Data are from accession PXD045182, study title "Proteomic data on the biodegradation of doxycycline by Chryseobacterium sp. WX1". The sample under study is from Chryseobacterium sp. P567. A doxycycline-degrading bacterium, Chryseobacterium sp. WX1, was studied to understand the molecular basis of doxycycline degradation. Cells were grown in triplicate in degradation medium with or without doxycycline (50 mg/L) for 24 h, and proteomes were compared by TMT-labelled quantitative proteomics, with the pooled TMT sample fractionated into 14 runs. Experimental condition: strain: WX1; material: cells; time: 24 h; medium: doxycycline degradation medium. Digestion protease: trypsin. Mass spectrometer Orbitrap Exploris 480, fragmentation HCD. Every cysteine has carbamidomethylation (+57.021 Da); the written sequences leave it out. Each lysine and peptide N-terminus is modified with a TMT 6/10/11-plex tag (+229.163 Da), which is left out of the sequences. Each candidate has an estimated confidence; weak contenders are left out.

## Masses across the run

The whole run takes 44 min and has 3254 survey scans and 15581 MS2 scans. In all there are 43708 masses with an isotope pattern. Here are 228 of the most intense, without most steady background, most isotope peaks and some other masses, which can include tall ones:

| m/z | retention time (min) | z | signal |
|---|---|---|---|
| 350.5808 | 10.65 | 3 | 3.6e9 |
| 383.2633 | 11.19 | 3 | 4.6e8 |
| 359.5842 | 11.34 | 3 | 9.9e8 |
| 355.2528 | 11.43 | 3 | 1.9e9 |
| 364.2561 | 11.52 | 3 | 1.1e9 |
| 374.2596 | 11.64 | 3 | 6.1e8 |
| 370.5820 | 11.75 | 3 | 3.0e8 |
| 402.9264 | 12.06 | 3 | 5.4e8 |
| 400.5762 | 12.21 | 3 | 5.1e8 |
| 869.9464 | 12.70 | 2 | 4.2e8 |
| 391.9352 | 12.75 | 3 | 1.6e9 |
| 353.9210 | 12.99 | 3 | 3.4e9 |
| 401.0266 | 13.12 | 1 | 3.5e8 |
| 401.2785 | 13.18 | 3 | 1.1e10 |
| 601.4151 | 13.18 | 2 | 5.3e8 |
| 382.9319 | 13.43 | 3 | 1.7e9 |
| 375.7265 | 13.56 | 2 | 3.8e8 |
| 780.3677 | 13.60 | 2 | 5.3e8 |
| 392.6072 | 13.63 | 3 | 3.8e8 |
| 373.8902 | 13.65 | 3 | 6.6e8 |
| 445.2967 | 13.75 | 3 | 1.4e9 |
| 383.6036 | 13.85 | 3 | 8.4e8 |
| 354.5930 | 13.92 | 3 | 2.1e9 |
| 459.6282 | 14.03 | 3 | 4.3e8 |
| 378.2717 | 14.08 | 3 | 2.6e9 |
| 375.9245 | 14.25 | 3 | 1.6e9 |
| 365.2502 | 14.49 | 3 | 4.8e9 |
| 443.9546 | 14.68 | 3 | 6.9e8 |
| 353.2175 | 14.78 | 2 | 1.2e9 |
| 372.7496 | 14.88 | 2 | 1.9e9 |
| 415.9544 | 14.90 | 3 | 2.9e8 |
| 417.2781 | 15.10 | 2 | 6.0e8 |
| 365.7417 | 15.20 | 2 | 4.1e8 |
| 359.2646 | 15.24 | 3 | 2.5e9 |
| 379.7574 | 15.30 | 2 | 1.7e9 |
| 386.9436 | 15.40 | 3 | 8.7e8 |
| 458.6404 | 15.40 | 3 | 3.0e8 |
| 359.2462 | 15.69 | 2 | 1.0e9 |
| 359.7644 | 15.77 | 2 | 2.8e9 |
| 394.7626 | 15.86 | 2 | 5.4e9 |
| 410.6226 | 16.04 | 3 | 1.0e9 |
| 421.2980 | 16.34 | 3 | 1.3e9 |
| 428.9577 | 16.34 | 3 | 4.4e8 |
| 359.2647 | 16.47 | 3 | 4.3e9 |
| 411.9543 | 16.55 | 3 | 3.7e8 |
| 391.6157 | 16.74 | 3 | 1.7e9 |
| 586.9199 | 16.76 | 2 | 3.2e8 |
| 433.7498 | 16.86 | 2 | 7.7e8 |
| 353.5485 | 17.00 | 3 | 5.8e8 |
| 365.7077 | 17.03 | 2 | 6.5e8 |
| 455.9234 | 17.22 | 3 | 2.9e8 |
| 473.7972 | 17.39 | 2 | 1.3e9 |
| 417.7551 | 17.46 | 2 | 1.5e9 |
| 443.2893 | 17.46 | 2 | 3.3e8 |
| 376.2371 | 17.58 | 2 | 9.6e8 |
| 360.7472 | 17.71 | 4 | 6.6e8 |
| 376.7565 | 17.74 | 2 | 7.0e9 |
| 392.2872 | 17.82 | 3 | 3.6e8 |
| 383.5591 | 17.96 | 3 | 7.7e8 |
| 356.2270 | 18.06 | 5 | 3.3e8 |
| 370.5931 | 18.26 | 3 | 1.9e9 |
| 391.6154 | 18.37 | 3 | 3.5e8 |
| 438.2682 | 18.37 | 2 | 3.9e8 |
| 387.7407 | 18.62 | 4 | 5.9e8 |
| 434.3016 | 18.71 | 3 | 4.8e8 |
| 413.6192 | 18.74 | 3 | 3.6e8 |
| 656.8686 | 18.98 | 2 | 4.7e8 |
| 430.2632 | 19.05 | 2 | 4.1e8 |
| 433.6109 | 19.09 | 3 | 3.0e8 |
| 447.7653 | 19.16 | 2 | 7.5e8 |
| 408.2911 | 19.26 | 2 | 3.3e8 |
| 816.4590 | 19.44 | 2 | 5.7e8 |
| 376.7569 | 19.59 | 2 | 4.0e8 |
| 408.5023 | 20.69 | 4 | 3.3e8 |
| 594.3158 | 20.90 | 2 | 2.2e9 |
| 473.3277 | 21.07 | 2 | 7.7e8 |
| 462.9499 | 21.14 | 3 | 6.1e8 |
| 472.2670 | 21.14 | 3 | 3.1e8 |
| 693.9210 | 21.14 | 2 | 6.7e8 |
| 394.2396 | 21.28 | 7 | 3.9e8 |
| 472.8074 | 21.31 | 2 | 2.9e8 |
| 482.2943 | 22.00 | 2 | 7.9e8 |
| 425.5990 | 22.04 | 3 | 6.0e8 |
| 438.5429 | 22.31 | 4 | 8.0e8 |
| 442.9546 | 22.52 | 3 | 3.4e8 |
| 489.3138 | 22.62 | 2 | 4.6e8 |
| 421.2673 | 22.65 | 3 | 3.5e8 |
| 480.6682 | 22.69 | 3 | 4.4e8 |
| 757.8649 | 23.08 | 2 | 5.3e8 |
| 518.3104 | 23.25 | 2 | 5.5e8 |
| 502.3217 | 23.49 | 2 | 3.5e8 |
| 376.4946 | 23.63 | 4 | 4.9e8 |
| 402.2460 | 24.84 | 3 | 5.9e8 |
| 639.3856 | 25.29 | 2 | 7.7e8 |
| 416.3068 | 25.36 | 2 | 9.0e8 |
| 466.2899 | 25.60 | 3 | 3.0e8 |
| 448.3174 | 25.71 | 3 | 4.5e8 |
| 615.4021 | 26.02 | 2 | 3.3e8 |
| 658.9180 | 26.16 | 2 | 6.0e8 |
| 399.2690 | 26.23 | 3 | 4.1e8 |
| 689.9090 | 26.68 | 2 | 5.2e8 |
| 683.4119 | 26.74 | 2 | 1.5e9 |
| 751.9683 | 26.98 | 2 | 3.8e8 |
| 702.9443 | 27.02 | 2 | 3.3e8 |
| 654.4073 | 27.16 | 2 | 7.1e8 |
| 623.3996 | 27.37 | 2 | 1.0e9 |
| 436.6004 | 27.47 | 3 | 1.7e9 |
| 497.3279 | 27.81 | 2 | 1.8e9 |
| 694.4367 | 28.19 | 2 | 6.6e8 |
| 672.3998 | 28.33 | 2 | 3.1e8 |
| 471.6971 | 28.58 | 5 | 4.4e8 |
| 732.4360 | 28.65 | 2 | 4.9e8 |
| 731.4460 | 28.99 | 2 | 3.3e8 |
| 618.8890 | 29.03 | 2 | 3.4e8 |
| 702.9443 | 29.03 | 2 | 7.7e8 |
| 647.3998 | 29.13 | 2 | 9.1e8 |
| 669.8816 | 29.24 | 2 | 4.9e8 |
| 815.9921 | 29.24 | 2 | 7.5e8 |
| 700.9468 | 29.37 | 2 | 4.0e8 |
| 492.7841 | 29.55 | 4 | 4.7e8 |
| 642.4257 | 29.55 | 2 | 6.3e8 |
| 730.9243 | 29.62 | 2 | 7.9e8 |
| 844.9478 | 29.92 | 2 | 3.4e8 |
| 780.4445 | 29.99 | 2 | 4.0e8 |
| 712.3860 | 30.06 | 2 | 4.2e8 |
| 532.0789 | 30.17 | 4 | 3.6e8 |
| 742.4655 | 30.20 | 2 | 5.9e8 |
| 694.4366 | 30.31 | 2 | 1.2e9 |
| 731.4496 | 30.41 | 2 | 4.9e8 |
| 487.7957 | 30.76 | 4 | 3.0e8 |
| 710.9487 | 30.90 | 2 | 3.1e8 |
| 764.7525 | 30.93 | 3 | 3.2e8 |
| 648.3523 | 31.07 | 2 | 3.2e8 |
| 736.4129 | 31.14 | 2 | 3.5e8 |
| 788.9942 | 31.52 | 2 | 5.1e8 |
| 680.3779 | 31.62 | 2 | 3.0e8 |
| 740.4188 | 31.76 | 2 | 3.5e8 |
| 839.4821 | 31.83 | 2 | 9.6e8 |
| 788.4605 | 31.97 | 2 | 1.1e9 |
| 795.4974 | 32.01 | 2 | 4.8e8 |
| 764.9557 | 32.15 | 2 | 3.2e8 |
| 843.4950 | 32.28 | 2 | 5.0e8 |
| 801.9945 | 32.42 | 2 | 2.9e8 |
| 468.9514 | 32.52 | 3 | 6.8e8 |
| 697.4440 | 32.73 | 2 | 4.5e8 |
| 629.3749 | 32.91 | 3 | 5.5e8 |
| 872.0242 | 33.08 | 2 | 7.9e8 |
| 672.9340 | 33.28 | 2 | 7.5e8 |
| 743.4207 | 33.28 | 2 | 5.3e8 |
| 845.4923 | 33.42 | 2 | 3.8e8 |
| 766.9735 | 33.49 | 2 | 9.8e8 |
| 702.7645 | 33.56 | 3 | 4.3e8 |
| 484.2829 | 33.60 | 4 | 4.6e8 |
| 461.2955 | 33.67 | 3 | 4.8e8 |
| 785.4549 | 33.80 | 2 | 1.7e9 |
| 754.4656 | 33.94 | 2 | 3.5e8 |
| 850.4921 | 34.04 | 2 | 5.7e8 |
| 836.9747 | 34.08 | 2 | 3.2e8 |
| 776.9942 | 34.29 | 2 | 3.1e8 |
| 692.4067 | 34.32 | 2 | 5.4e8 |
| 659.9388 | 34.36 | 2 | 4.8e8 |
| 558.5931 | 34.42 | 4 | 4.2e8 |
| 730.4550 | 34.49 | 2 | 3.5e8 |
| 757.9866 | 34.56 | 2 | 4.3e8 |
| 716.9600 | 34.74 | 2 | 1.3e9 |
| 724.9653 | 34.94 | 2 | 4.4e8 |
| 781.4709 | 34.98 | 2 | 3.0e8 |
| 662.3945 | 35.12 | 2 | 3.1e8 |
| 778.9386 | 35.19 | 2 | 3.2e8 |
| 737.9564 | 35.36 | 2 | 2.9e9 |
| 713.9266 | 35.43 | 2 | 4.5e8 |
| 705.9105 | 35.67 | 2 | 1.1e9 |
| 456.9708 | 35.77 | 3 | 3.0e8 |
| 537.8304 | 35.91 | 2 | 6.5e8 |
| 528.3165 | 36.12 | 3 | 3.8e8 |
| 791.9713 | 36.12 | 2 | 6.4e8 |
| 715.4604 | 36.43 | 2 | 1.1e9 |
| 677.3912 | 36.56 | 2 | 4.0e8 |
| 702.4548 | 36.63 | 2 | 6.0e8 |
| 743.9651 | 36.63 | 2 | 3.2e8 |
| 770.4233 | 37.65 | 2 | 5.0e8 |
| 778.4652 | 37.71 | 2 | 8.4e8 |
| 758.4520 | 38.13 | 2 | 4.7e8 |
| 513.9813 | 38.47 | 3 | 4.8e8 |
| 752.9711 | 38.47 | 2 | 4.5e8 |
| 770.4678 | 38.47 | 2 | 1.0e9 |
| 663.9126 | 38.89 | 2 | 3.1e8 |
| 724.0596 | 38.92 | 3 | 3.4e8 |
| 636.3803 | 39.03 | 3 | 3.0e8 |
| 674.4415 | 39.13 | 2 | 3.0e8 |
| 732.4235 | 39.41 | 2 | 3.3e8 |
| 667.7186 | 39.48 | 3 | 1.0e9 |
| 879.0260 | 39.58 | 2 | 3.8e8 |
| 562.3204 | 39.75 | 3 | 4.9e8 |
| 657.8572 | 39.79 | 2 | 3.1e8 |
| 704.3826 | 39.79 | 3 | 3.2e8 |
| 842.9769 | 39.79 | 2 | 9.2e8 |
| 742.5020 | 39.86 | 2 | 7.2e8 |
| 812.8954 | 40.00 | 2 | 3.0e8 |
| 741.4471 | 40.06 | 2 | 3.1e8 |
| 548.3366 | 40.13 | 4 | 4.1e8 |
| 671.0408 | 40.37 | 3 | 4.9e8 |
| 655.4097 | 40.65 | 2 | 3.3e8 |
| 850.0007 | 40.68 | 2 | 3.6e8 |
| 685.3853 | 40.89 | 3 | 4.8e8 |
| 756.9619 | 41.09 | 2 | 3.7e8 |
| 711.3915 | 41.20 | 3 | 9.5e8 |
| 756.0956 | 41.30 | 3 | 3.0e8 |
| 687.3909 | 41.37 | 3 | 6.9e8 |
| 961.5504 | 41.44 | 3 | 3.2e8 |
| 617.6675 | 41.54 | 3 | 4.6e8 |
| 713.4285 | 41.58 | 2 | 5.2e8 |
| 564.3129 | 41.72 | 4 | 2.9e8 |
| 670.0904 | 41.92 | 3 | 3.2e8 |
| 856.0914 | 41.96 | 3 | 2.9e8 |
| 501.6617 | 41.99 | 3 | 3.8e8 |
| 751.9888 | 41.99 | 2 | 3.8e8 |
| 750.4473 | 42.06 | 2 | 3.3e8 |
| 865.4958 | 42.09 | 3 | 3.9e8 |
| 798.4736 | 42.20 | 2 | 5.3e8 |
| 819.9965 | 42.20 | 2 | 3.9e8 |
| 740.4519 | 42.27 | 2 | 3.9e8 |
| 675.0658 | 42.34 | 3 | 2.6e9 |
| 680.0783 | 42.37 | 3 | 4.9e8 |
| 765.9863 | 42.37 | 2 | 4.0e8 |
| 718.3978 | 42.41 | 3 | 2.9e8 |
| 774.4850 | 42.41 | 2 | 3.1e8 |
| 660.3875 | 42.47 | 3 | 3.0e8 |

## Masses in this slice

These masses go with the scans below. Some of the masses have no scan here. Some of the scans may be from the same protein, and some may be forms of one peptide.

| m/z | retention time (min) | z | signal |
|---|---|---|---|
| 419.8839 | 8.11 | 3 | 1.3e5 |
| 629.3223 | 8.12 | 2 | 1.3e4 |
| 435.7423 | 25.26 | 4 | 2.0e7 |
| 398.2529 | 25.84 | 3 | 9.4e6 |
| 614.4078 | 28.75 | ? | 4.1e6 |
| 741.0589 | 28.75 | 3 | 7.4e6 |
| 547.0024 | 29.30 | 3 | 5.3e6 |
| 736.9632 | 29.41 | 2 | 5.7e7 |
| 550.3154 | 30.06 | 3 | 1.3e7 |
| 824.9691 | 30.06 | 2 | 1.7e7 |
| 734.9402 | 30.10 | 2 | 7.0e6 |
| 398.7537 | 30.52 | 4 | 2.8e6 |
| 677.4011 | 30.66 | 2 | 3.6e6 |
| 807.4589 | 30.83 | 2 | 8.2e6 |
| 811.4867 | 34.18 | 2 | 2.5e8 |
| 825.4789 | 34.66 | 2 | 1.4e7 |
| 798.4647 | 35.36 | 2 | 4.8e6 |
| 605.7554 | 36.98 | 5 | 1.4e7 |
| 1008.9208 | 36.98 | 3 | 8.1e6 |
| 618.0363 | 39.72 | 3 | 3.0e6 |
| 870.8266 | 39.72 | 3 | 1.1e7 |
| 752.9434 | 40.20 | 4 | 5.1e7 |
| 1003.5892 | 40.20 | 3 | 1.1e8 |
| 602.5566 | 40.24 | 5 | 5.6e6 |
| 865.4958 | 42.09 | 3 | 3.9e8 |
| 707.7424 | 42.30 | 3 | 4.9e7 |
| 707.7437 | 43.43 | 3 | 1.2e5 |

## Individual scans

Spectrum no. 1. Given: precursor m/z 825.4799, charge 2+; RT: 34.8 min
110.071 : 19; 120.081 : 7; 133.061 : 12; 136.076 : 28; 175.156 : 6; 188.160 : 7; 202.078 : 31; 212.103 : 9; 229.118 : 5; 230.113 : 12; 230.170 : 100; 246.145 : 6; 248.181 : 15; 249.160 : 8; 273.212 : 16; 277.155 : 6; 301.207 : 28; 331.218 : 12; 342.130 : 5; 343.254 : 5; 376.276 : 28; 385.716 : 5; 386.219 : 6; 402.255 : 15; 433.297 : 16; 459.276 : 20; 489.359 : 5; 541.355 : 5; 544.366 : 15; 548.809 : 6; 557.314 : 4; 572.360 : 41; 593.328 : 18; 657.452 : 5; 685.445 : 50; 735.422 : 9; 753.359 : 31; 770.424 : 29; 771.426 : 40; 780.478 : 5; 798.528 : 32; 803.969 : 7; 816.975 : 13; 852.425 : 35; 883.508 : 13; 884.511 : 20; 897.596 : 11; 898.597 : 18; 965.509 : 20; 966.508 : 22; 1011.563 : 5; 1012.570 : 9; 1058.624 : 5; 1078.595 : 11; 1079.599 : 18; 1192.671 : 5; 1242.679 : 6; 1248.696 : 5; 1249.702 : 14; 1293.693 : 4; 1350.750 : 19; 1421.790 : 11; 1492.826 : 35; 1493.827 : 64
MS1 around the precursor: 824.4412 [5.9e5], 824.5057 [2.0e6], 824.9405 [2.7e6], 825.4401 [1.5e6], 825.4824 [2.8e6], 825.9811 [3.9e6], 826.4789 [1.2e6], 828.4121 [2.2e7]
Proposed peptides: {"ATGLLIVCCGK": "99%"}
From: tRNA pseudouridine synthase B (truB, A0A411DLJ5, Chryseobacterium indologenes)
Fragment matches: 230.17 tag ion | 273.21 a1 | 301.21 b1 | 376.28 y1 | 402.26 b2 | 433.30 y2 | 459.28 b3 | 544.37 a4 | 572.36 b4 | 593.33 y3 | 657.45 a5 | 685.45 b5 | 753.36 y4 | 798.53 b6 | 852.43 y5 | 897.60 b7 | 965.51 y6 | 966.51 y6 M+1 | 1078.60 y7 | 1248.70 y9

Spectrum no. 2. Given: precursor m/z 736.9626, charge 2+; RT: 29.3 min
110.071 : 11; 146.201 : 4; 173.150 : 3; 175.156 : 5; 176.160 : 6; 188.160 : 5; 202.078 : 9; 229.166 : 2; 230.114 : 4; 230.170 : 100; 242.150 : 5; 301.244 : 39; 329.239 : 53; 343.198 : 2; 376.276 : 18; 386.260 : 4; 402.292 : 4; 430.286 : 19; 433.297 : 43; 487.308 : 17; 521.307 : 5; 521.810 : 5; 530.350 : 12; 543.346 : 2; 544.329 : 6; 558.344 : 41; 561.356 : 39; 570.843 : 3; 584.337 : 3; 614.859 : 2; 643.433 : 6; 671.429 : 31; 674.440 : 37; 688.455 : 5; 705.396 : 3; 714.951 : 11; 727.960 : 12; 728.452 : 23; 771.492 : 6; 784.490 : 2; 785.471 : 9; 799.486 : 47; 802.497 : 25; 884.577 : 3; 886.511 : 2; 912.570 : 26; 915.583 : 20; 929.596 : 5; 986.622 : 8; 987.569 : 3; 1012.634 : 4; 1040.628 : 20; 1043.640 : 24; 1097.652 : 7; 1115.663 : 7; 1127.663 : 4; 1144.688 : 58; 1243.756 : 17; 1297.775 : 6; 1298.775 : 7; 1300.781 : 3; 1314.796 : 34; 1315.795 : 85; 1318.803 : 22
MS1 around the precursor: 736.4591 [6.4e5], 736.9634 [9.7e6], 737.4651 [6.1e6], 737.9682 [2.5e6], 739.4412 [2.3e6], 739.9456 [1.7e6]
Proposed peptides: {"VTGALQLQGK": "99%"}
From: Uncharacterized protein (EU348_06395, A0A411DKH6, Chryseobacterium indologenes)
Fragment matches: 230.11 internal TGA | 230.17 tag ion | 242.15 internal LQ | 301.24 a1 | 329.24 b1 | 343.20 internal TGAL | 376.28 y1 | 402.29 a2 | 430.29 b2 | 433.30 y2 | 487.31 b3 | 530.35 a4 | 543.35 y3-18 | 544.33 y3-17 | 558.34 b4 | 561.36 y3 | 643.43 a5 | 671.43 b5 | 674.44 y4 | 727.96 prec-18^2 | 728.45 prec-17^2 | 771.49 a6 | 785.47 y5-17 | 799.49 b6 | 802.50 y5 | 884.58 a7 | 912.57 b7 | 915.58 y6 | 986.62 y7 | 1012.63 a8 | 1040.63 b8 | 1043.64 y8 | 1097.65 b9 | 1127.66 y9-17 | 1144.69 y9

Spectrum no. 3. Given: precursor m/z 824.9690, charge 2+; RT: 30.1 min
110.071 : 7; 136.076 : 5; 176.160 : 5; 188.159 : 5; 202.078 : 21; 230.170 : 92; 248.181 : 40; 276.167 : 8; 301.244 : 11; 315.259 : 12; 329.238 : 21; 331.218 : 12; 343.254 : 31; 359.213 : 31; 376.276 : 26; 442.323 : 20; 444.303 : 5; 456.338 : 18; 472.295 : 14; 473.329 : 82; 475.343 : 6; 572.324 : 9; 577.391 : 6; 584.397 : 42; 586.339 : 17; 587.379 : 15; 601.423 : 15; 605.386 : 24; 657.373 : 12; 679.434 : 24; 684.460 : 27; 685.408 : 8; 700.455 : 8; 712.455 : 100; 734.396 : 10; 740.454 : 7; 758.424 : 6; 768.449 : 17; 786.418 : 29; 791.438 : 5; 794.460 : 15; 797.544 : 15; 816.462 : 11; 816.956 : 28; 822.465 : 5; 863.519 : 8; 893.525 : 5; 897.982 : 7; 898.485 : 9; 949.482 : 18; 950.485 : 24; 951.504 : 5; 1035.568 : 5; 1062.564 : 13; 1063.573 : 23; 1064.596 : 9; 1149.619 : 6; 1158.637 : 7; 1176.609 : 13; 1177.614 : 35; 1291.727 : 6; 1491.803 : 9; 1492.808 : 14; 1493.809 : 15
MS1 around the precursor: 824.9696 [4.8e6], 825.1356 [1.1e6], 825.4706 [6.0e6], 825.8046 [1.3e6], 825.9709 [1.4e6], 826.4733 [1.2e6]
Proposed peptides: {"ELNAEYLNPK": "99%"}
From: DUF1684 domain-containing protein (EU348_14785, A0A411DPU1, Chryseobacterium indologenes)
Fragment matches: 136.08 immonium Y | 230.17 tag ion | 331.22 a1 | 359.21 b1 | 376.28 y1 | 444.30 a2 | 472.30 b2 | 473.33 y2 | 586.34 b3 | 657.37 b4 | 700.46 y4 | 758.42 a5 | 786.42 b5 | 816.46 prec-17^2 | 863.52 y5 | 949.48 b6 | 1062.56 b7 | 1176.61 b8

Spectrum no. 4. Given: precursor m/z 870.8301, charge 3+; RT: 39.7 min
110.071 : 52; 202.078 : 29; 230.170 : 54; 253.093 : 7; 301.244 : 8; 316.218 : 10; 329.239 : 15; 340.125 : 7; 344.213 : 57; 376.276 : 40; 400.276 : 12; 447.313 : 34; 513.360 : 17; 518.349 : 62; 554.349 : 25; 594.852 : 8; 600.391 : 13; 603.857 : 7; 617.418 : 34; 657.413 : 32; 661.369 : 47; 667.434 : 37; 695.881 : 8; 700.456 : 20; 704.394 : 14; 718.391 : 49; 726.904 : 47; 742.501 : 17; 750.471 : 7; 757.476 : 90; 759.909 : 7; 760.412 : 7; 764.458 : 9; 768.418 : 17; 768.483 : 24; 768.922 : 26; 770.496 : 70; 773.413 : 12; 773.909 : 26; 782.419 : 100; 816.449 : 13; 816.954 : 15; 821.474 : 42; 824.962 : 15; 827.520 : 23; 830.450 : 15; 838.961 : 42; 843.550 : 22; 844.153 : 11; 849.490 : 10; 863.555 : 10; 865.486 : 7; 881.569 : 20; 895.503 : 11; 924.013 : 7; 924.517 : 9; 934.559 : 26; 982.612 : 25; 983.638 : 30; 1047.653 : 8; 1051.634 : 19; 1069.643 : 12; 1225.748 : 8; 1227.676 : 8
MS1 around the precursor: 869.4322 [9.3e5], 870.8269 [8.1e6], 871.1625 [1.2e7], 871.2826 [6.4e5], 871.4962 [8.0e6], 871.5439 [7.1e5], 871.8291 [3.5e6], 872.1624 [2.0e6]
Proposed peptides: {"NPIITLTSHDNQLLGM[+15.9949]VAAK": "99%"}
From: Large ribosomal subunit protein uL6 (rplF, A0A1Z3W7M0, Chryseobacterium indologenes)
Fragment matches: 110.07 immonium H | 230.17 tag ion | 253.09 internal HD | 316.22 a1 | 340.13 internal SHD | 344.21 b1 | 376.28 y1 | 447.31 y2 | 518.35 y3 | 554.35 b3 | 594.85 b9-18^2 | 600.39 y4-17 | 603.86 b9^2 | 617.42 y4 | 661.37 b10^2 | 667.43 b4 | 700.46 y5-64 | 718.39 b11^2 | 750.47 b5-18 | 757.48 y6-64 | 764.46 y5 | 768.48 b5 | 773.41 b12-18^2 | 773.91 b12-17^2 | 782.42 b12^2 | 821.47 y6 | 830.45 b13-17^2 | 838.96 b13^2 | 849.49 prec-64^3 | 863.56 b6-18 | 881.57 b6 | 895.50 b14^2 | 924.01 b15^2 | 924.52 b15^2 M+1 | 934.56 y7 | 982.61 b7 | 983.64 y8-64 | 1051.63 b8-18 | 1069.64 b8 | 1225.75 y10-64

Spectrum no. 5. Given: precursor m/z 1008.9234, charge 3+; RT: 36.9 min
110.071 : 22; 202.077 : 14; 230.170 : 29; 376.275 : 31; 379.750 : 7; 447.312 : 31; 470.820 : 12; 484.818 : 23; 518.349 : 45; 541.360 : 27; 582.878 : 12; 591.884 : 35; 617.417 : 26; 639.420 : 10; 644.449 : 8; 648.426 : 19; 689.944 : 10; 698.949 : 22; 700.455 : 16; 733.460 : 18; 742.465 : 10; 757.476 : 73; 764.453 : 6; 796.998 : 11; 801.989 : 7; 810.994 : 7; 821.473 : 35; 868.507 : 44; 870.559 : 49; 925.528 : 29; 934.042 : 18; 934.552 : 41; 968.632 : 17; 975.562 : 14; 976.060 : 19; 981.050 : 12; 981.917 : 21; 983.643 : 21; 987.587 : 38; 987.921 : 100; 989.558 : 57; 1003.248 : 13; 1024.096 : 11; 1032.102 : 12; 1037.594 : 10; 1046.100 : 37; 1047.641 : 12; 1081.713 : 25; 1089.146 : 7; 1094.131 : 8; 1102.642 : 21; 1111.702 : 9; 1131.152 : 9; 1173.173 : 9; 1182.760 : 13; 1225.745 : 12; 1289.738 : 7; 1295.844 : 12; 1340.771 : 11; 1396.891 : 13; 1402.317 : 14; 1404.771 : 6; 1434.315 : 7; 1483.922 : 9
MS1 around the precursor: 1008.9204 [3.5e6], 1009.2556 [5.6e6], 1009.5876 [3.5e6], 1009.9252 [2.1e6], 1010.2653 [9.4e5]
Relative to scan 4, this peptide measures about 414.28 Da heavier. The peaks in common include that scan's y1, y2, y3, y4, y5, y6 and y7. Shifted by that mass: scan 4's b3 to 968.63 (b5 here), b4 to 1081.71 (b6 here), b5 to 1182.76 (b7 here), b6 to 1295.84 (b8 here), b7 to 1396.89 (b9 here).
Proposed peptides: {"GKNPIITLTSHDNQLLGM[+15.9949]VAAK": "99%"}
From: Large ribosomal subunit protein uL6 (rplF, A0A1Z3W7M0, Chryseobacterium indologenes)
Fragment matches: 110.07 immonium H | 230.17 tag ion | 376.28 y1 | 379.75 b3^2 | 447.31 y2 | 484.82 b5^2 | 518.35 y3 | 541.36 b6^2 | 582.88 b7-18^2 | 591.88 b7^2 | 617.42 y4 | 639.42 b8-18^2 | 644.45 b2 | 648.43 b8^2 | 689.94 b9-18^2 | 698.95 b9^2 | 700.46 y5-64 | 733.46 b10-18^2 | 742.47 b10^2 | 757.48 y6-64 | 764.45 y5 | 801.99 b11-18^2 | 810.99 b11^2 | 821.47 y6 | 868.51 b12^2 | 870.56 y7-64 | 925.53 b13^2 | 934.55 y7 | 968.63 b5 | 981.05 b14-17^2 | 983.64 y8-64 | 987.59 prec-64^3 | 987.92 prec-64^3 M+1 | 989.56 b14^2 | 1003.25 prec-17^3 | 1037.59 b15-17^2 | 1046.10 b15^2 | 1047.64 y8 | 1081.71 b6 | 1094.13 b16-17^2 | 1102.64 b16^2 | 1111.70 y9-64 | 1131.15 b17^2 | 1182.76 b7 | 1225.75 y10-64 | 1289.74 y10 | 1295.84 b8 | 1340.77 y11-64 | 1396.89 b9 | 1404.77 y11 | 1483.92 b10

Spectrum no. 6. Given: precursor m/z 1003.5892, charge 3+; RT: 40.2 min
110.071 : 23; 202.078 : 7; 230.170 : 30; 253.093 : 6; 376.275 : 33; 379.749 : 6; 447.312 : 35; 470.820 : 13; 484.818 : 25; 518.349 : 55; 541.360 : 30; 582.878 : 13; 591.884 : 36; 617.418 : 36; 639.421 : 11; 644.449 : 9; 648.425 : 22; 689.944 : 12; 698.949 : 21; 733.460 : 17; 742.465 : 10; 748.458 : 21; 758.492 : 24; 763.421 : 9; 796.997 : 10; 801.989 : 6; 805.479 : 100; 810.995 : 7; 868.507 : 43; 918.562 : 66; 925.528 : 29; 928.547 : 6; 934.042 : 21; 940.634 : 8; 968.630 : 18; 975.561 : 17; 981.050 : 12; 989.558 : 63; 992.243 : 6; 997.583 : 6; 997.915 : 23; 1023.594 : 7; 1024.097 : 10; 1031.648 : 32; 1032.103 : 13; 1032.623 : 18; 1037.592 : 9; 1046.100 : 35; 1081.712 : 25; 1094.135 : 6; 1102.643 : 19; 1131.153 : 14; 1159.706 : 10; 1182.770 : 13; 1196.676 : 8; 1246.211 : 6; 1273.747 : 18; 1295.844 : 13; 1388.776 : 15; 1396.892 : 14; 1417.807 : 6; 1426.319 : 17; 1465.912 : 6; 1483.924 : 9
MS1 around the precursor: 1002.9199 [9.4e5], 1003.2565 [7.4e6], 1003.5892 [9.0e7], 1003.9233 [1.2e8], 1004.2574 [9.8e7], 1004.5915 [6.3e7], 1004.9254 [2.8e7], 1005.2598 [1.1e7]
Against scan 5, this peptide measures about 16.00 Da lighter. Recurring here: that scan's b14^2, b15^2, b16^2, b17^2, y1, y2, y3 and y4. Moved by the same mass: that scan's y5 to 748.46, y6 to 805.48, y7 to 918.56, y8 to 1031.65, y10 to 1273.75.
Proposed peptides: {"GKNPIITLTSHDNQLLGMVAAK": "98%"}
From: Large ribosomal subunit protein uL6 (rplF, A0A1Z3W7M0, Chryseobacterium indologenes)
Fragment matches: 110.07 immonium H | 230.17 tag ion | 253.09 internal HD | 376.28 y1 | 379.75 b3^2 | 447.31 y2 | 484.82 b5^2 | 518.35 y3 | 541.36 b6^2 | 582.88 b7-18^2 | 591.88 b7^2 | 617.42 y4 | 639.42 b8-18^2 | 644.45 b2 | 648.43 b8^2 | 689.94 b9-18^2 | 698.95 b9^2 | 733.46 b10-18^2 | 742.47 b10^2 | 748.46 y5 | 758.49 b3 | 763.42 y12^2 | 801.99 b11-18^2 | 805.48 y6 | 811.00 b11^2 | 868.51 b12^2 | 918.56 y7 | 925.53 b13^2 | 940.63 a5 | 968.63 b5 | 981.05 b14-17^2 | 989.56 b14^2 | 997.58 prec-18^3 | 997.92 prec-17^3 | 1031.65 y8 | 1037.59 b15-17^2 | 1046.10 b15^2 | 1081.71 b6 | 1094.14 b16-17^2 | 1102.64 b16^2 | 1131.15 b17^2 | 1159.71 y9 | 1182.77 b7 | 1196.68 b18^2 | 1246.21 b19^2 | 1273.75 y10 | 1295.84 b8 | 1388.78 y11 | 1396.89 b9 | 1465.91 b10-18 | 1483.92 b10

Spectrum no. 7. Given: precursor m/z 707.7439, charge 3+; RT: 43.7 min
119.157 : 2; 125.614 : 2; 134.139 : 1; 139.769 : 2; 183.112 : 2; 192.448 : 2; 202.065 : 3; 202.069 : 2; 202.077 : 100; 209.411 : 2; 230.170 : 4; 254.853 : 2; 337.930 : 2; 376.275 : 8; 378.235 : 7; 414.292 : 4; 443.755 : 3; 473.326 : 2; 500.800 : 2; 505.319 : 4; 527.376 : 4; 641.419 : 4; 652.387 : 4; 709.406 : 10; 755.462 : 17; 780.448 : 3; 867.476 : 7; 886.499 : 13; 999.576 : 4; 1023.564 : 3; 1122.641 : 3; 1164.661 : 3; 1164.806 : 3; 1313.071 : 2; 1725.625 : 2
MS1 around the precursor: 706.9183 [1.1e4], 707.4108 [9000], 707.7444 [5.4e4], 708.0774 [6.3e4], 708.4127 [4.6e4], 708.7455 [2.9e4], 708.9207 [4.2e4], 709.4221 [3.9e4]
Proposed peptides: {"ALINNMIVGVSAGFEK": "99%"}
From: Large ribosomal subunit protein uL6 (rplF, A0A1Z3W7M0, Chryseobacterium indologenes)
Fragment matches: 230.17 tag ion | 376.28 y1 | 414.29 b2 | 505.32 y2 | 527.38 b3 | 641.42 b4 | 652.39 y3 | 709.41 y4 | 755.46 b5 | 780.45 y5 | 867.48 y6 | 886.50 b6 | 999.58 b7 | 1023.56 y8 | 1122.64 y9

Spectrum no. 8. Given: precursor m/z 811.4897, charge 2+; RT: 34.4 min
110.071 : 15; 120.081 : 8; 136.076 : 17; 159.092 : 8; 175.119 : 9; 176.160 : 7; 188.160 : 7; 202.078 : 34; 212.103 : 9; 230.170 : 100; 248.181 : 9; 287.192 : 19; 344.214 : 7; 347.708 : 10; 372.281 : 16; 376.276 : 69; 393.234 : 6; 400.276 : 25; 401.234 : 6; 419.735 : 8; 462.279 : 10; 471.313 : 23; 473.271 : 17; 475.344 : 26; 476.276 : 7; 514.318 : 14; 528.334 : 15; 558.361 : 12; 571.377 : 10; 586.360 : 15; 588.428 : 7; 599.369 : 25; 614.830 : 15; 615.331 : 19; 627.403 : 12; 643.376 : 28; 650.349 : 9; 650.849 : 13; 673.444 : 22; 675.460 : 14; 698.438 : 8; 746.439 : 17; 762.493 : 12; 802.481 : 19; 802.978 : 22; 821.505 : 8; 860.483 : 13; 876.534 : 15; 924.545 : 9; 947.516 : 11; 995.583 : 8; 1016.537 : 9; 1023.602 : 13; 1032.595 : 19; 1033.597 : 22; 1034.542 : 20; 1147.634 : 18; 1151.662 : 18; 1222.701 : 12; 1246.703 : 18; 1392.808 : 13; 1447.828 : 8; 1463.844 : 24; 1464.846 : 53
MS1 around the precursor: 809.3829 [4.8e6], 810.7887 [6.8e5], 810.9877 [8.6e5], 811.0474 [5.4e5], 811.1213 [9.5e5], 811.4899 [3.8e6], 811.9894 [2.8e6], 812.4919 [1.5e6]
Proposed peptides: {"GLAGAFNSSIVK": "99%"}
From: ATP synthase gamma chain (atpG, A0A411DIA2, Chryseobacterium indologenes)
Fragment matches: 120.08 immonium F | 230.17 tag ion | 287.19 b1 | 372.28 a2 | 376.28 y1 | 400.28 b2 | 471.31 b3 | 475.34 y2 | 528.33 b4 | 571.38 a5 | 588.43 y3 | 599.37 b5 | 675.46 y4 | 746.44 b6 | 762.49 y5 | 802.48 prec-18^2 | 802.98 prec-17^2 | 860.48 b7 | 876.53 y6 | 947.52 b8 | 1016.54 b9-18 | 1023.60 y7 | 1034.54 b9 | 1147.63 b10 | 1151.66 y9 | 1222.70 y10 | 1246.70 b11

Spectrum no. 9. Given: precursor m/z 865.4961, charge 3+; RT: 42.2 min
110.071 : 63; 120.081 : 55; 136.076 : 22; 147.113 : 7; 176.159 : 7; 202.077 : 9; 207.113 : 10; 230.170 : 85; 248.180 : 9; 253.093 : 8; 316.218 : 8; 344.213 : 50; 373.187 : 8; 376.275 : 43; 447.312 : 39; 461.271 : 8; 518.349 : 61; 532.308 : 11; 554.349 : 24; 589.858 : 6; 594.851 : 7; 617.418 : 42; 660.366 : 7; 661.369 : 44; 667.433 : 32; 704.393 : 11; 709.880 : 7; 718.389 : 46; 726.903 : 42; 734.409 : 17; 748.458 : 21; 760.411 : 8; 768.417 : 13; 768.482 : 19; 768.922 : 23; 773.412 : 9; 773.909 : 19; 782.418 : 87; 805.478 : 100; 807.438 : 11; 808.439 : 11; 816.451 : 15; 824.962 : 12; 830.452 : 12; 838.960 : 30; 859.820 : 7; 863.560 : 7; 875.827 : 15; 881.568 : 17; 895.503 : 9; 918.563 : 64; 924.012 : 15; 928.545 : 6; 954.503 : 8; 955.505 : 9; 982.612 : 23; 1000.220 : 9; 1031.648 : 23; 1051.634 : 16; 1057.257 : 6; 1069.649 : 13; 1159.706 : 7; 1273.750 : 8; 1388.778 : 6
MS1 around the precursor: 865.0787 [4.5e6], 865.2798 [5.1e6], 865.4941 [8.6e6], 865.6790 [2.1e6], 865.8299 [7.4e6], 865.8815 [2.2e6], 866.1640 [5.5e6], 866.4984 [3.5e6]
Relative to scan 4, this peptide measures about 16.00 Da lighter. Recurring here: that scan's b12^2, b13^2, b14^2, b15^2, y1, y2, y3 and y4. Shifted by that mass: scan 4's y5 to 748.46, y6 to 805.48, y7 to 918.56.
Proposed peptides: {"NPIITLTSHDNQLLGMVAAK": "99%"}
From: Large ribosomal subunit protein uL6 (rplF, A0A1Z3W7M0, Chryseobacterium indologenes)
Fragment matches: 110.07 immonium H | 230.17 tag ion | 253.09 internal HD | 316.22 a1 | 344.21 b1 | 373.19 internal MVAA | 376.28 y1 | 447.31 y2 | 518.35 y3 | 554.35 b3 | 594.85 b9-18^2 | 617.42 y4 | 661.37 b10^2 | 667.43 b4 | 709.88 b11-17^2 | 718.39 b11^2 | 748.46 y5 | 768.48 b5 | 773.41 b12-18^2 | 773.91 b12-17^2 | 782.42 b12^2 | 805.48 y6 | 830.45 b13-17^2 | 838.96 b13^2 | 859.82 prec-17^3 | 863.56 b6-18 | 881.57 b6 | 895.50 b14^2 | 918.56 y7 | 924.01 b15^2 | 982.61 b7 | 1031.65 y8 | 1051.63 b8-18 | 1069.65 b8 | 1159.71 y9 | 1273.75 y10 | 1388.78 y11

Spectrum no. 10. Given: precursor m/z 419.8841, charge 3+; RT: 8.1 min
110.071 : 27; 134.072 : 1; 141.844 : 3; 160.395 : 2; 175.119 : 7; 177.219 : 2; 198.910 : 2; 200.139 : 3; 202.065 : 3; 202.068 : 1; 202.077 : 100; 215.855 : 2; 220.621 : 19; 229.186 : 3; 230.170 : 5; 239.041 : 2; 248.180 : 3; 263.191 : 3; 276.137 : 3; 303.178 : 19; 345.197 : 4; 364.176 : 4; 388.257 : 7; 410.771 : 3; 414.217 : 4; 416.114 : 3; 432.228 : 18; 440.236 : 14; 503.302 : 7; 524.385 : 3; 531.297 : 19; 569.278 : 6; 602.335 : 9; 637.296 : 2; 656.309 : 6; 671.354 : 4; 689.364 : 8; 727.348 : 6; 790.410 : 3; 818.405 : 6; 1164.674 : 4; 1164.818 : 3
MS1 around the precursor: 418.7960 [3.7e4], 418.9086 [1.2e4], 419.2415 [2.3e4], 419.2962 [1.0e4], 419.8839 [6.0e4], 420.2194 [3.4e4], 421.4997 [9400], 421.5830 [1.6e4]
Proposed peptides: {"DSVASEHGAR": "99%"}
From: ATP synthase gamma chain (atpG, A0A411DIA2, Chryseobacterium indologenes)
Fragment matches: 110.07 immonium H | 175.12 y1 | 220.62 y4^2 | 230.17 tag ion | 276.14 y5-18^2 | 303.18 y3 | 345.20 b1 | 364.18 y7^2 | 414.22 b2-18 | 432.23 b2 | 440.24 y4 | 503.30 a3 | 531.30 b3 | 569.28 y5 | 602.34 b4 | 656.31 y6 | 671.35 b5-18 | 689.36 b5 | 727.35 y7 | 790.41 a6 | 818.41 b6

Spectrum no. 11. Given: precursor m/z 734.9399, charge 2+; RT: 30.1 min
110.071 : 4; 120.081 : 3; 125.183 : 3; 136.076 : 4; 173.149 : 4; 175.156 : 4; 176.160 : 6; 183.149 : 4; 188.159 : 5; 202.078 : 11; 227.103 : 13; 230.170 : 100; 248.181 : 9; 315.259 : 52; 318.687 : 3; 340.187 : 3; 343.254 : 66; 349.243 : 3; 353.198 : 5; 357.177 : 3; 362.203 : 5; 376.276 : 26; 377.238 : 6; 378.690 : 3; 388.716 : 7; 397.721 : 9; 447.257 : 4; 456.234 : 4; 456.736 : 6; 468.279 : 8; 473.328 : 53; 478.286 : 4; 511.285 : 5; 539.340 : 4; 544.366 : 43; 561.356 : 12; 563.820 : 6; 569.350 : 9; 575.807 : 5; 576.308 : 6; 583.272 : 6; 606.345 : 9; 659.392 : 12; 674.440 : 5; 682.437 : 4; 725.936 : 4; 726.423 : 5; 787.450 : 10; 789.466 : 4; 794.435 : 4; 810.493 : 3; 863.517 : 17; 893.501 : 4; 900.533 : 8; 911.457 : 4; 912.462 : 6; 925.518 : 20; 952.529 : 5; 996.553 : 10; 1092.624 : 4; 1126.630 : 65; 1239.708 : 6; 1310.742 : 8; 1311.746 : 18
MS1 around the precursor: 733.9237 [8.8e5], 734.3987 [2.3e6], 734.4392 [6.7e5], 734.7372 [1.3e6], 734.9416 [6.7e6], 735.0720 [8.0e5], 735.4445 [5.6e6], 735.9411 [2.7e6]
Proposed peptides: {"IPEIQDAPK": "95%"}
From: tRNA pseudouridine synthase B (truB, A0A411DLJ5, Chryseobacterium indologenes)
Fragment matches: 227.10 internal PE | 230.17 tag ion | 315.26 a1 | 340.19 internal PEI | 343.25 b1 | 357.18 internal IQD | 376.28 y1 | 473.33 y2 | 544.37 y3 | 563.82 y8^2 | 569.35 b3 | 583.27 internal PEIQD | 659.39 y4 | 682.44 b4 | 725.94 prec-18^2 | 726.42 prec-17^2 | 787.45 y5 | 810.49 b5 | 900.53 y6 | 925.52 b6 | 996.55 b7 | 1126.63 y8

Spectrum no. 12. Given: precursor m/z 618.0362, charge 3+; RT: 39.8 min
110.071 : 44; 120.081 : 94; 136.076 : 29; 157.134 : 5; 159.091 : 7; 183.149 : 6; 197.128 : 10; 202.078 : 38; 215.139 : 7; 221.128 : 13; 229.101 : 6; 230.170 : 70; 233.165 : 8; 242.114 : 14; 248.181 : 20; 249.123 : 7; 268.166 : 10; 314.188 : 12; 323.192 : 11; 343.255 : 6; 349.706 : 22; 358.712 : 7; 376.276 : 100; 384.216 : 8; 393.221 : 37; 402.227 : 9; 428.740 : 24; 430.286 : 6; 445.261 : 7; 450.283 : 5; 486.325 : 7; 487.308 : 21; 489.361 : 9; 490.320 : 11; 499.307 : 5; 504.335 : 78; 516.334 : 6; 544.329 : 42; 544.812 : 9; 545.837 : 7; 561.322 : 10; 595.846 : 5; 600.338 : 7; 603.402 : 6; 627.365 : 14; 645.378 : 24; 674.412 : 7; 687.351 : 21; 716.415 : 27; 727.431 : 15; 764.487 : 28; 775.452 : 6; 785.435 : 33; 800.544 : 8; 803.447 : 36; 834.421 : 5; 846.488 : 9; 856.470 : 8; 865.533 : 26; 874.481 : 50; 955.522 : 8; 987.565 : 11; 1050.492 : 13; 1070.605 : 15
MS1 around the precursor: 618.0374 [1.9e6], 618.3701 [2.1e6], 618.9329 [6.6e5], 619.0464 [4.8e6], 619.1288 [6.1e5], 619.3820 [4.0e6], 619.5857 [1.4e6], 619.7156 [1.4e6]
Proposed peptides: {"GTGVTASALTFLQK": "99%"}
From: Diaminopimelate epimerase (dapF, A0A411DM98, Chryseobacterium indologenes)
Fragment matches: 120.08 immonium F | 197.13 internal LT-18 | 215.14 internal LT | 221.13 internal TF-28 | 230.17 tag ion | 249.12 internal TF | 376.28 y1 | 445.26 b3 | 486.33 y2-18 | 487.31 y2-17 | 504.34 y2 | 516.33 a4 | 544.33 b4 | 627.37 b5-18 | 645.38 b5 | 716.42 b6 | 764.49 y4 | 775.45 a7 | 785.44 b7-18 | 803.45 b7 | 846.49 a8 | 856.47 b8-18 | 865.53 y5 | 874.48 b8 | 987.57 b9 | 1070.61 b10-18

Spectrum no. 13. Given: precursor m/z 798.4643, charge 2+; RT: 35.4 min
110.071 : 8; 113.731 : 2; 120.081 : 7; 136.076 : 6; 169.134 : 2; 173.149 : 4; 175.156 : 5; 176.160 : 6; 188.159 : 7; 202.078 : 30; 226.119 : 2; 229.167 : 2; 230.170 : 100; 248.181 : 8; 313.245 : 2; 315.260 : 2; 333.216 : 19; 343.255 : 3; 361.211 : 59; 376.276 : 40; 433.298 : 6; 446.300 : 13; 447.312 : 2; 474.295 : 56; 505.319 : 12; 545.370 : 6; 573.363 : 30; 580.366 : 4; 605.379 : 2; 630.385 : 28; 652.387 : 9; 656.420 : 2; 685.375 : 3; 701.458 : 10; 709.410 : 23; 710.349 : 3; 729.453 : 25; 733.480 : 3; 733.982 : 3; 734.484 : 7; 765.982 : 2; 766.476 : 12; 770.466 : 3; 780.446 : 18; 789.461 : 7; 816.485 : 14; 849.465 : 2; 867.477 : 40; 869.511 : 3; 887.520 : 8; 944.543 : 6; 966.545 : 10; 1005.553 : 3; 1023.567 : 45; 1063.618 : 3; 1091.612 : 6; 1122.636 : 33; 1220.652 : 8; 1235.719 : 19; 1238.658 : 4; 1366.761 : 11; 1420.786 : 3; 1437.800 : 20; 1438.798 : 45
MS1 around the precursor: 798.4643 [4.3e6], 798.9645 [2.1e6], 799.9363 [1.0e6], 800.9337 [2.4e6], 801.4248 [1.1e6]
Compared with scan 7, this peptide measures about 525.30 Da lighter. Shared peaks include that scan's y1, y2, y3, y4, y5, y6, y8 and y9. Shifted by that mass: that scan's b6 to 361.21 (b1 here).
Proposed peptides: {"MIVGVSAGFEK": "99%"}
From: Large ribosomal subunit protein uL6 (rplF, A0A1Z3W7M0, Chryseobacterium indologenes)
Fragment matches: 120.08 immonium F | 230.17 tag ion | 333.22 a1 | 361.21 b1 | 376.28 y1 | 446.30 a2 | 474.30 b2 | 505.32 y2 | 545.37 a3 | 573.36 b3 | 630.39 b4 | 652.39 y3 | 701.46 a5 | 709.41 y4 | 729.45 b5 | 780.45 y5 | 789.46 prec-18^2 | 816.49 b6 | 849.47 y6-18 | 867.48 y6 | 869.51 b7-18 | 887.52 b7 | 944.54 b8 | 966.55 y7 | 1005.55 y8-18 | 1023.57 y8 | 1063.62 a9 | 1091.61 b9 | 1122.64 y9 | 1220.65 b10 | 1235.72 y10

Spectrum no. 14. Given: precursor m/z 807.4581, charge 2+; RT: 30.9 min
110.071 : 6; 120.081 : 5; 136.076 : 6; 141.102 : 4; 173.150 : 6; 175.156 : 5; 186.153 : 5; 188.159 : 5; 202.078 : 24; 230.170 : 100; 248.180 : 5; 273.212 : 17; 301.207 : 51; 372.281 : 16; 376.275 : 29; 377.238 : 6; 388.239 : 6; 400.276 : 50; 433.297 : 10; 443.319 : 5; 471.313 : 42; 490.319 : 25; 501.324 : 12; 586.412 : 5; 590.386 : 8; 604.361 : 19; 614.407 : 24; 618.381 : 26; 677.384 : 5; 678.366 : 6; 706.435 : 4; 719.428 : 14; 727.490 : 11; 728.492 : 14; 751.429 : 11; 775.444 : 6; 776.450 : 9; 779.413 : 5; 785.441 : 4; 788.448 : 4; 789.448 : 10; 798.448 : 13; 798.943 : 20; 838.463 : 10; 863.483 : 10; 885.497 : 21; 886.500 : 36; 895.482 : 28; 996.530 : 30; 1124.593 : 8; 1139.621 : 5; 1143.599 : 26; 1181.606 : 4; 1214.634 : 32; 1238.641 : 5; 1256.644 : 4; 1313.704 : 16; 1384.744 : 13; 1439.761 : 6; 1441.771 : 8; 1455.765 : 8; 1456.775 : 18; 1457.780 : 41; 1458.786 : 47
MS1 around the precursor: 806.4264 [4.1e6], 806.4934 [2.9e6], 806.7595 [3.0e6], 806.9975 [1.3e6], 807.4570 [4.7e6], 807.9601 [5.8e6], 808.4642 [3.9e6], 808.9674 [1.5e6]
Proposed peptides: {"AVAFTGSFNGGK": "99%"}
From: Aldehyde dehydrogenase (NADP(+)) (EG352_03675, A0AAD0YUL6, Chryseobacterium indologenes)
Fragment matches: 120.08 immonium F | 230.17 tag ion | 273.21 a1 | 301.21 b1 | 372.28 a2 | 376.28 y1 | 400.28 b2 | 433.30 y2 | 443.32 a3 | 471.31 b3 | 490.32 y3 | 590.39 a4 | 604.36 y4 | 618.38 b4 | 719.43 b5 | 751.43 y5 | 776.45 b6 | 798.45 prec-18^2 | 798.94 prec-17^2 | 838.46 y6 | 863.48 b7 | 895.48 y7 | 996.53 y8 | 1124.59 b9 | 1143.60 y9 | 1181.61 b10 | 1214.63 y10 | 1238.64 b11 | 1313.70 y11

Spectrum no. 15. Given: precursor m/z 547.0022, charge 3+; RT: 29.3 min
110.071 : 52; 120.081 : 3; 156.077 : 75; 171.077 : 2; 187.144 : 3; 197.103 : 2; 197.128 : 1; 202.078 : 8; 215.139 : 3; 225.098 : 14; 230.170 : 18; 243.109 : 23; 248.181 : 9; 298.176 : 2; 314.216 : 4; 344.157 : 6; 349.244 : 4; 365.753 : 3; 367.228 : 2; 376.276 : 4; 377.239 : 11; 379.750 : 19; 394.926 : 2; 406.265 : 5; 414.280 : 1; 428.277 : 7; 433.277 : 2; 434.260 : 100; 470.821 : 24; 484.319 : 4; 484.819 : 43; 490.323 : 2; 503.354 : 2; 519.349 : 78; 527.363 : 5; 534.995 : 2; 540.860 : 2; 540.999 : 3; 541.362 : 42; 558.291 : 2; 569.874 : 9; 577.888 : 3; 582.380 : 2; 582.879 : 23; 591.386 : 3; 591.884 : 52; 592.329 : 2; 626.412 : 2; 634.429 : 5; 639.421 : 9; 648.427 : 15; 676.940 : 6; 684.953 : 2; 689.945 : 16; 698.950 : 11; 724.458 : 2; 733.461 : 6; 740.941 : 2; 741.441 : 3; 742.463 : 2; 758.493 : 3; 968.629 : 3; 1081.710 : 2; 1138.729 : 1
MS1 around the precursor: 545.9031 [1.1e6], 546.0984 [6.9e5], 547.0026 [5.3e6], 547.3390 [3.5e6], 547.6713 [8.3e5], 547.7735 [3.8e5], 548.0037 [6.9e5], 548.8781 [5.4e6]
Against scan 6, this peptide measures about 1369.76 Da lighter. Shared peaks include that scan's b5, b5^2, b6, b6^2, b7^2, b8^2, b9^2 and b10^2.
Proposed peptides: {"GKNPIITLTSH": "99%"}
From: Large ribosomal subunit protein uL6 (rplF, A0A1Z3W7M0, Chryseobacterium indologenes)
Fragment matches: 110.07 immonium H | 156.08 y1 | 187.14 internal IT-28 | 197.13 internal IT-18 | 215.14 internal IT | 225.10 y2-18 | 230.17 tag ion | 243.11 y2 | 314.22 b2-17^2 | 344.16 y3 | 379.75 b3^2 | 428.28 b4^2 | 484.82 b5^2 | 541.00 prec-18^3 | 541.36 b6^2 | 558.29 y5 | 582.88 b7-18^2 | 591.88 b7^2 | 639.42 b8-18^2 | 648.43 b8^2 | 689.95 b9-18^2 | 698.95 b9^2 | 733.46 b10-18^2 | 742.46 b10^2 | 758.49 b3 | 968.63 b5 | 1081.71 b6

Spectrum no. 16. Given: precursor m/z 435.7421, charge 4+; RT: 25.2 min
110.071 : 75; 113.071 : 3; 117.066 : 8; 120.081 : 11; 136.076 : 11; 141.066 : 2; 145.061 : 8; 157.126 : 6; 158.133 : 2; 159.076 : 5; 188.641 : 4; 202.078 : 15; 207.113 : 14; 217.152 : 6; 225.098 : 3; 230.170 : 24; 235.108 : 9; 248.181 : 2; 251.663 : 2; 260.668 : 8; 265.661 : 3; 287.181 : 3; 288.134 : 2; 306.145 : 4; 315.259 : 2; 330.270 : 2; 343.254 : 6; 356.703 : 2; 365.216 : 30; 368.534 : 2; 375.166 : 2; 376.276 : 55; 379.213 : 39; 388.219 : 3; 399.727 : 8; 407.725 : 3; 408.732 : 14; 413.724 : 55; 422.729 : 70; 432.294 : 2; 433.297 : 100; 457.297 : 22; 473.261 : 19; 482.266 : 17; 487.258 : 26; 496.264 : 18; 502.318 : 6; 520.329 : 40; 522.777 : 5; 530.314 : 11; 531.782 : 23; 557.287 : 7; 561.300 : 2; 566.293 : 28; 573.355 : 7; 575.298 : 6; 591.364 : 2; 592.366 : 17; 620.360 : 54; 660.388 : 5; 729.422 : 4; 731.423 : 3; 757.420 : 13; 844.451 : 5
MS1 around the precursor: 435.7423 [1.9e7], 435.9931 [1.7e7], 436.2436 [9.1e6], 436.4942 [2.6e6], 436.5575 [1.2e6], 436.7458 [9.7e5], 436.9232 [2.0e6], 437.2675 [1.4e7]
Proposed peptides: {"INYHSFASASGK": "99%"}
From: MBL fold metallo-hydrolase (CRDW_34250, A0ABN7CHX4, Chryseobacterium gambrini)
Fragment matches: 110.07 immonium H | 117.07 internal SG-28 | 120.08 immonium F | 136.08 immonium Y | 141.07 internal AS-18 | 145.06 internal SG | 159.08 internal AS | 188.64 y1^2 | 207.11 internal SF-28 | 217.15 y2^2 | 225.10 internal HS | 230.17 tag ion | 235.11 internal SF | 251.66 y3-18^2 | 260.67 y3^2 | 287.18 y4-18^2 | 288.13 internal SFA-18 | 306.15 internal SFA | 315.26 a1 | 343.25 b1 | 376.28 y1 | 379.21 b4^2 | 413.72 b5-18^2 | 422.73 b5^2 | 433.30 y2 | 457.30 b2 | 487.26 b6-18^2 | 496.26 b6^2 | 502.32 y3-18 | 520.33 y3 | 522.78 b7-18^2 | 531.78 b7^2 | 566.29 b8-18^2 | 573.36 y4-18 | 575.30 b8^2 | 591.36 y4 | 592.37 a3 | 620.36 b3 | 660.39 y5-18 | 729.42 a4 | 731.42 y6-18 | 757.42 b4 | 844.45 b5

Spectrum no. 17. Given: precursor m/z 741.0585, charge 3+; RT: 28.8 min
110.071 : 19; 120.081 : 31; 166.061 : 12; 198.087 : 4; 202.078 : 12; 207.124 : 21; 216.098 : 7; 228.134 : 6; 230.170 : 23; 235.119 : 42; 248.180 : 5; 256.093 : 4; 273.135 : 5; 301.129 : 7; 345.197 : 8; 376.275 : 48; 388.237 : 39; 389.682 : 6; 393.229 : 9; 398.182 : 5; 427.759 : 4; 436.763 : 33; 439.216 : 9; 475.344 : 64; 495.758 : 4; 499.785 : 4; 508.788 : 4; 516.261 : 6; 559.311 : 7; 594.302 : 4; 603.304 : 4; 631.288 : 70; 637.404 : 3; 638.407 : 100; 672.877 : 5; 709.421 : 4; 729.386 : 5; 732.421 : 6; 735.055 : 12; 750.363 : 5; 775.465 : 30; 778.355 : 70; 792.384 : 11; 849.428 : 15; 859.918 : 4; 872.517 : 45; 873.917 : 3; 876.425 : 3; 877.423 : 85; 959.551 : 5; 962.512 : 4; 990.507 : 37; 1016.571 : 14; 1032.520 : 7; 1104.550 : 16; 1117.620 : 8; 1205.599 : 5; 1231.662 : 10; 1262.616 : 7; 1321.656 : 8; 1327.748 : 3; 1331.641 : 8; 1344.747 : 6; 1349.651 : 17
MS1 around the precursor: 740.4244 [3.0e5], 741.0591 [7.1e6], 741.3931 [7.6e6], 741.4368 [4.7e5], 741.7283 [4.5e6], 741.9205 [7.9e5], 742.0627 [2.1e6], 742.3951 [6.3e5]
Proposed peptides: {"DGNDFVLNTGSPHYVK": "99%"}
From: Diaminopimelate epimerase (dapF, A0A411DM98, Chryseobacterium indologenes)
Fragment matches: 110.07 immonium H | 120.08 immonium F | 198.09 internal NT-18 | 207.12 internal PH-28 | 216.10 internal NT | 228.13 internal LN | 230.17 tag ion | 235.12 internal PH | 273.14 internal HY-28 | 301.13 internal HY | 345.20 b1 | 376.28 y1 | 388.24 y4^2 | 398.18 internal PHY | 436.76 y5^2 | 475.34 y2 | 499.79 y7-18^2 | 508.79 y7^2 | 516.26 b3 | 559.31 y8^2 | 631.29 b4 | 638.41 y3 | 672.88 y10^2 | 735.06 prec-18^3 | 750.36 a5 | 775.47 y4 | 778.36 b5 | 792.38 b13^2 | 849.43 a6 | 872.52 y5 | 873.92 b14^2 | 877.42 b6 | 959.55 y6 | 962.51 a7 | 990.51 b7 | 1016.57 y7 | 1104.55 b8 | 1117.62 y8 | 1205.60 b9 | 1231.66 y9 | 1262.62 b10 | 1321.66 a11 | 1331.64 b11-18 | 1344.75 y10 | 1349.65 b11

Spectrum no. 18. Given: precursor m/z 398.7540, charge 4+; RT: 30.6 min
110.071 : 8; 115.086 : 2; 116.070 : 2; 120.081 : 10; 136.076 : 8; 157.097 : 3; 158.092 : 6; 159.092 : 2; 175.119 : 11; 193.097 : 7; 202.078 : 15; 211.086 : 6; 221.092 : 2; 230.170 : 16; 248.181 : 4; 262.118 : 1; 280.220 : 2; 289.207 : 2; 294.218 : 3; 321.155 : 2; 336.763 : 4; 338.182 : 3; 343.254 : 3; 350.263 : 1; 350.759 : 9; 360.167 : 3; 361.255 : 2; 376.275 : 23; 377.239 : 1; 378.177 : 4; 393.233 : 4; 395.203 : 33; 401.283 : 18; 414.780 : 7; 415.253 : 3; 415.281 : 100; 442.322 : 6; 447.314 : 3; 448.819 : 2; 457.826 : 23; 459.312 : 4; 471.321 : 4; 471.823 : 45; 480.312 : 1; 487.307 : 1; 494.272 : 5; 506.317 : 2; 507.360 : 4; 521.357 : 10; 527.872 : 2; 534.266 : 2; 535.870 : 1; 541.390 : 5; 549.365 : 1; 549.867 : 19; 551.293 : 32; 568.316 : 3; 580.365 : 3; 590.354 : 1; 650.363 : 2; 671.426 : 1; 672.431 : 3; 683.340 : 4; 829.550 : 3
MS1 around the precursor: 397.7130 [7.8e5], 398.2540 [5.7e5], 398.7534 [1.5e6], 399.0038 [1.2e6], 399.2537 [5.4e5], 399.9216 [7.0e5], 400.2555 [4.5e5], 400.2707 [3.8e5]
Proposed peptides: {"KLELVGVGYR": "99%"}
From: Large ribosomal subunit protein uL6 (rplF, A0A1Z3W7M0, Chryseobacterium indologenes)
Fragment matches: 136.08 immonium Y | 157.10 internal VG | 158.09 y1-17 | 175.12 y1 | 193.10 internal GY-28 | 221.09 internal GY | 230.17 tag ion | 294.22 b1^2 | 321.16 y2-17 | 338.18 y2 | 350.76 b2^2 | 378.18 y3-17 | 395.20 y3 | 415.28 b3^2 | 471.82 b4^2 | 494.27 y4 | 521.36 b5^2 | 534.27 y5-17 | 549.87 b6^2 | 551.29 y5 | 650.36 y6 | 829.55 b3

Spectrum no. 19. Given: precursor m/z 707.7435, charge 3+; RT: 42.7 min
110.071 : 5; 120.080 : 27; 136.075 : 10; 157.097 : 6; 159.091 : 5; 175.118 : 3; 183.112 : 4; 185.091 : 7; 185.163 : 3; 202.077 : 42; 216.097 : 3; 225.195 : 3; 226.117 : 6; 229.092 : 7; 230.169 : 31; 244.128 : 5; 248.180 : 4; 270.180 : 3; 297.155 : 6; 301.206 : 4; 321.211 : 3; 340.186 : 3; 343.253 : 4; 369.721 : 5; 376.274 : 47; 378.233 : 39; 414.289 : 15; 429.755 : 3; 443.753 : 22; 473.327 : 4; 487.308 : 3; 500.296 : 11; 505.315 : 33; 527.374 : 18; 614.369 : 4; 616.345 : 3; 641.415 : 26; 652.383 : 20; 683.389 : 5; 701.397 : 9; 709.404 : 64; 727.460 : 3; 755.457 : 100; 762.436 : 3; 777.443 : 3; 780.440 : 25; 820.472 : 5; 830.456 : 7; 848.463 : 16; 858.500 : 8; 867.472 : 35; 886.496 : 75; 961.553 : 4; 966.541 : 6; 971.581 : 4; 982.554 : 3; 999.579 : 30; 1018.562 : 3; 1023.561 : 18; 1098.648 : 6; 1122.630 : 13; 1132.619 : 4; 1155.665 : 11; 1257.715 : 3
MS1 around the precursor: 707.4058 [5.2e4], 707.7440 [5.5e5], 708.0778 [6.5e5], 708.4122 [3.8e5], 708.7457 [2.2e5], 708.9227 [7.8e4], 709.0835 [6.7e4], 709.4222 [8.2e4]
Same precursor as scan 7. The peaks in common include scan 7's y1, y2, y3, y4, y5, y6, y8 and y9.
Proposed peptides: {"ALINNMIVGVSAGFEK": "99%"}
From: Large ribosomal subunit protein uL6 (rplF, A0A1Z3W7M0, Chryseobacterium indologenes)
Fragment matches: 120.08 immonium F | 157.10 internal VG | 216.10 internal SAG | 226.12 internal GVS-18 | 229.09 internal NN | 230.17 tag ion | 244.13 internal GVS | 270.18 internal IVG | 301.21 b1 | 376.27 y1 | 414.29 b2 | 487.31 y2-18 | 505.32 y2 | 527.37 b3 | 641.42 b4 | 652.38 y3 | 709.40 y4 | 727.46 a5 | 755.46 b5 | 762.44 y5-18 | 780.44 y5 | 858.50 a6 | 867.47 y6 | 886.50 b6 | 966.54 y7 | 971.58 a7 | 982.55 b7-17 | 999.58 b7 | 1023.56 y8 | 1098.65 b8 | 1122.63 y9 | 1155.67 b9

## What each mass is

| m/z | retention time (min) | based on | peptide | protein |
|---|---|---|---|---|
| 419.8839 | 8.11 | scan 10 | DSVASEHGAR | atpG |
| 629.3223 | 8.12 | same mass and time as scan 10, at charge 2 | DSVASEHGAR | atpG |
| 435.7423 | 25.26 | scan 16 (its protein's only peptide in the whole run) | INYHSFASASGK | MBL fold metallo-hydrolase (A0ABN7CHX4) (rests on one peptide) |
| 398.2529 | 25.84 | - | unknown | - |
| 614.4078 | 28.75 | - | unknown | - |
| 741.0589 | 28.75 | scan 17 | DGNDFVLNTGSPHYVK | dapF |
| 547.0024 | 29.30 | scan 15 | GKNPIITLTSH | rplF |
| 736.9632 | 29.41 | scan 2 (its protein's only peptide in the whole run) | VTGALQLQGK | Uncharacterized protein (A0A411DKH6) (rests on one peptide) |
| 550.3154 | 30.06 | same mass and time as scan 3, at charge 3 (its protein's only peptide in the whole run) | ELNAEYLNPK | DUF1684 domain-containing protein (A0A411DPU1) (rests on one peptide) |
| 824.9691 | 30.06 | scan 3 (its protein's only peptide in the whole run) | ELNAEYLNPK | DUF1684 domain-containing protein (A0A411DPU1) (rests on one peptide) |
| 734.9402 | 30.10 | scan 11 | IPEIQDAPK | truB |
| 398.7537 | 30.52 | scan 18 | KLELVGVGYR | rplF |
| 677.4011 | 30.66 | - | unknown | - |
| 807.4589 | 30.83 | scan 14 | AVAFTGSFNGGK | Aldehyde dehydrogenase (NADP(+)) (A0AAD0YUL6) |
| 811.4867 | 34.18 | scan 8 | GLAGAFNSSIVK | atpG |
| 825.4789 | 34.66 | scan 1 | ATGLLIVCCGK | truB |
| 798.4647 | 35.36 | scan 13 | MIVGVSAGFEK | rplF |
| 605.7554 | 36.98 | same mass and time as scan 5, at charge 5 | GKNPIITLTSHDNQLLGM[+15.9949]VAAK | rplF |
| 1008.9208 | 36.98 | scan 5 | GKNPIITLTSHDNQLLGM[+15.9949]VAAK | rplF |
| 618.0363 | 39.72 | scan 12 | GTGVTASALTFLQK | dapF |
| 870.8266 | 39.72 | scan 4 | NPIITLTSHDNQLLGM[+15.9949]VAAK | rplF |
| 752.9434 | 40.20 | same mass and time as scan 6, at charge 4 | GKNPIITLTSHDNQLLGMVAAK | rplF |
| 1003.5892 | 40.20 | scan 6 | GKNPIITLTSHDNQLLGMVAAK | rplF |
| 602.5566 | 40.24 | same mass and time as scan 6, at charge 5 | GKNPIITLTSHDNQLLGMVAAK | rplF |
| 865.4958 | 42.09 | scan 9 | NPIITLTSHDNQLLGMVAAK | rplF |
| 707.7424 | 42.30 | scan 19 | ALINNMIVGVSAGFEK | rplF |
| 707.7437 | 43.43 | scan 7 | ALINNMIVGVSAGFEK | rplF |

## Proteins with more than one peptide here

- Scans 1 and 11: 2 peptides of tRNA pseudouridine synthase B (truB, A0A411DLJ5, Chryseobacterium indologenes). These scans cover residues 55-65 and 70-78 of its 232 residues.
- Scans 4, 5, 6, 7, 9, 13, 15, 18 and 19: 6 peptides of Large ribosomal subunit protein uL6 (rplF, A0A1Z3W7M0, Chryseobacterium indologenes). These scans cover residues 70-95 and 130-151 of its 181 residues.
- Scans 8 and 10: 2 peptides of ATP synthase gamma chain (atpG, A0A411DIA2, Chryseobacterium indologenes). These scans cover residues 87-98 and 231-240 of its 287 residues.
- Scans 12 and 17: 2 peptides of Diaminopimelate epimerase (dapF, A0A411DM98, Chryseobacterium indologenes). These scans cover residues 123-138 and 196-209 of its 255 residues.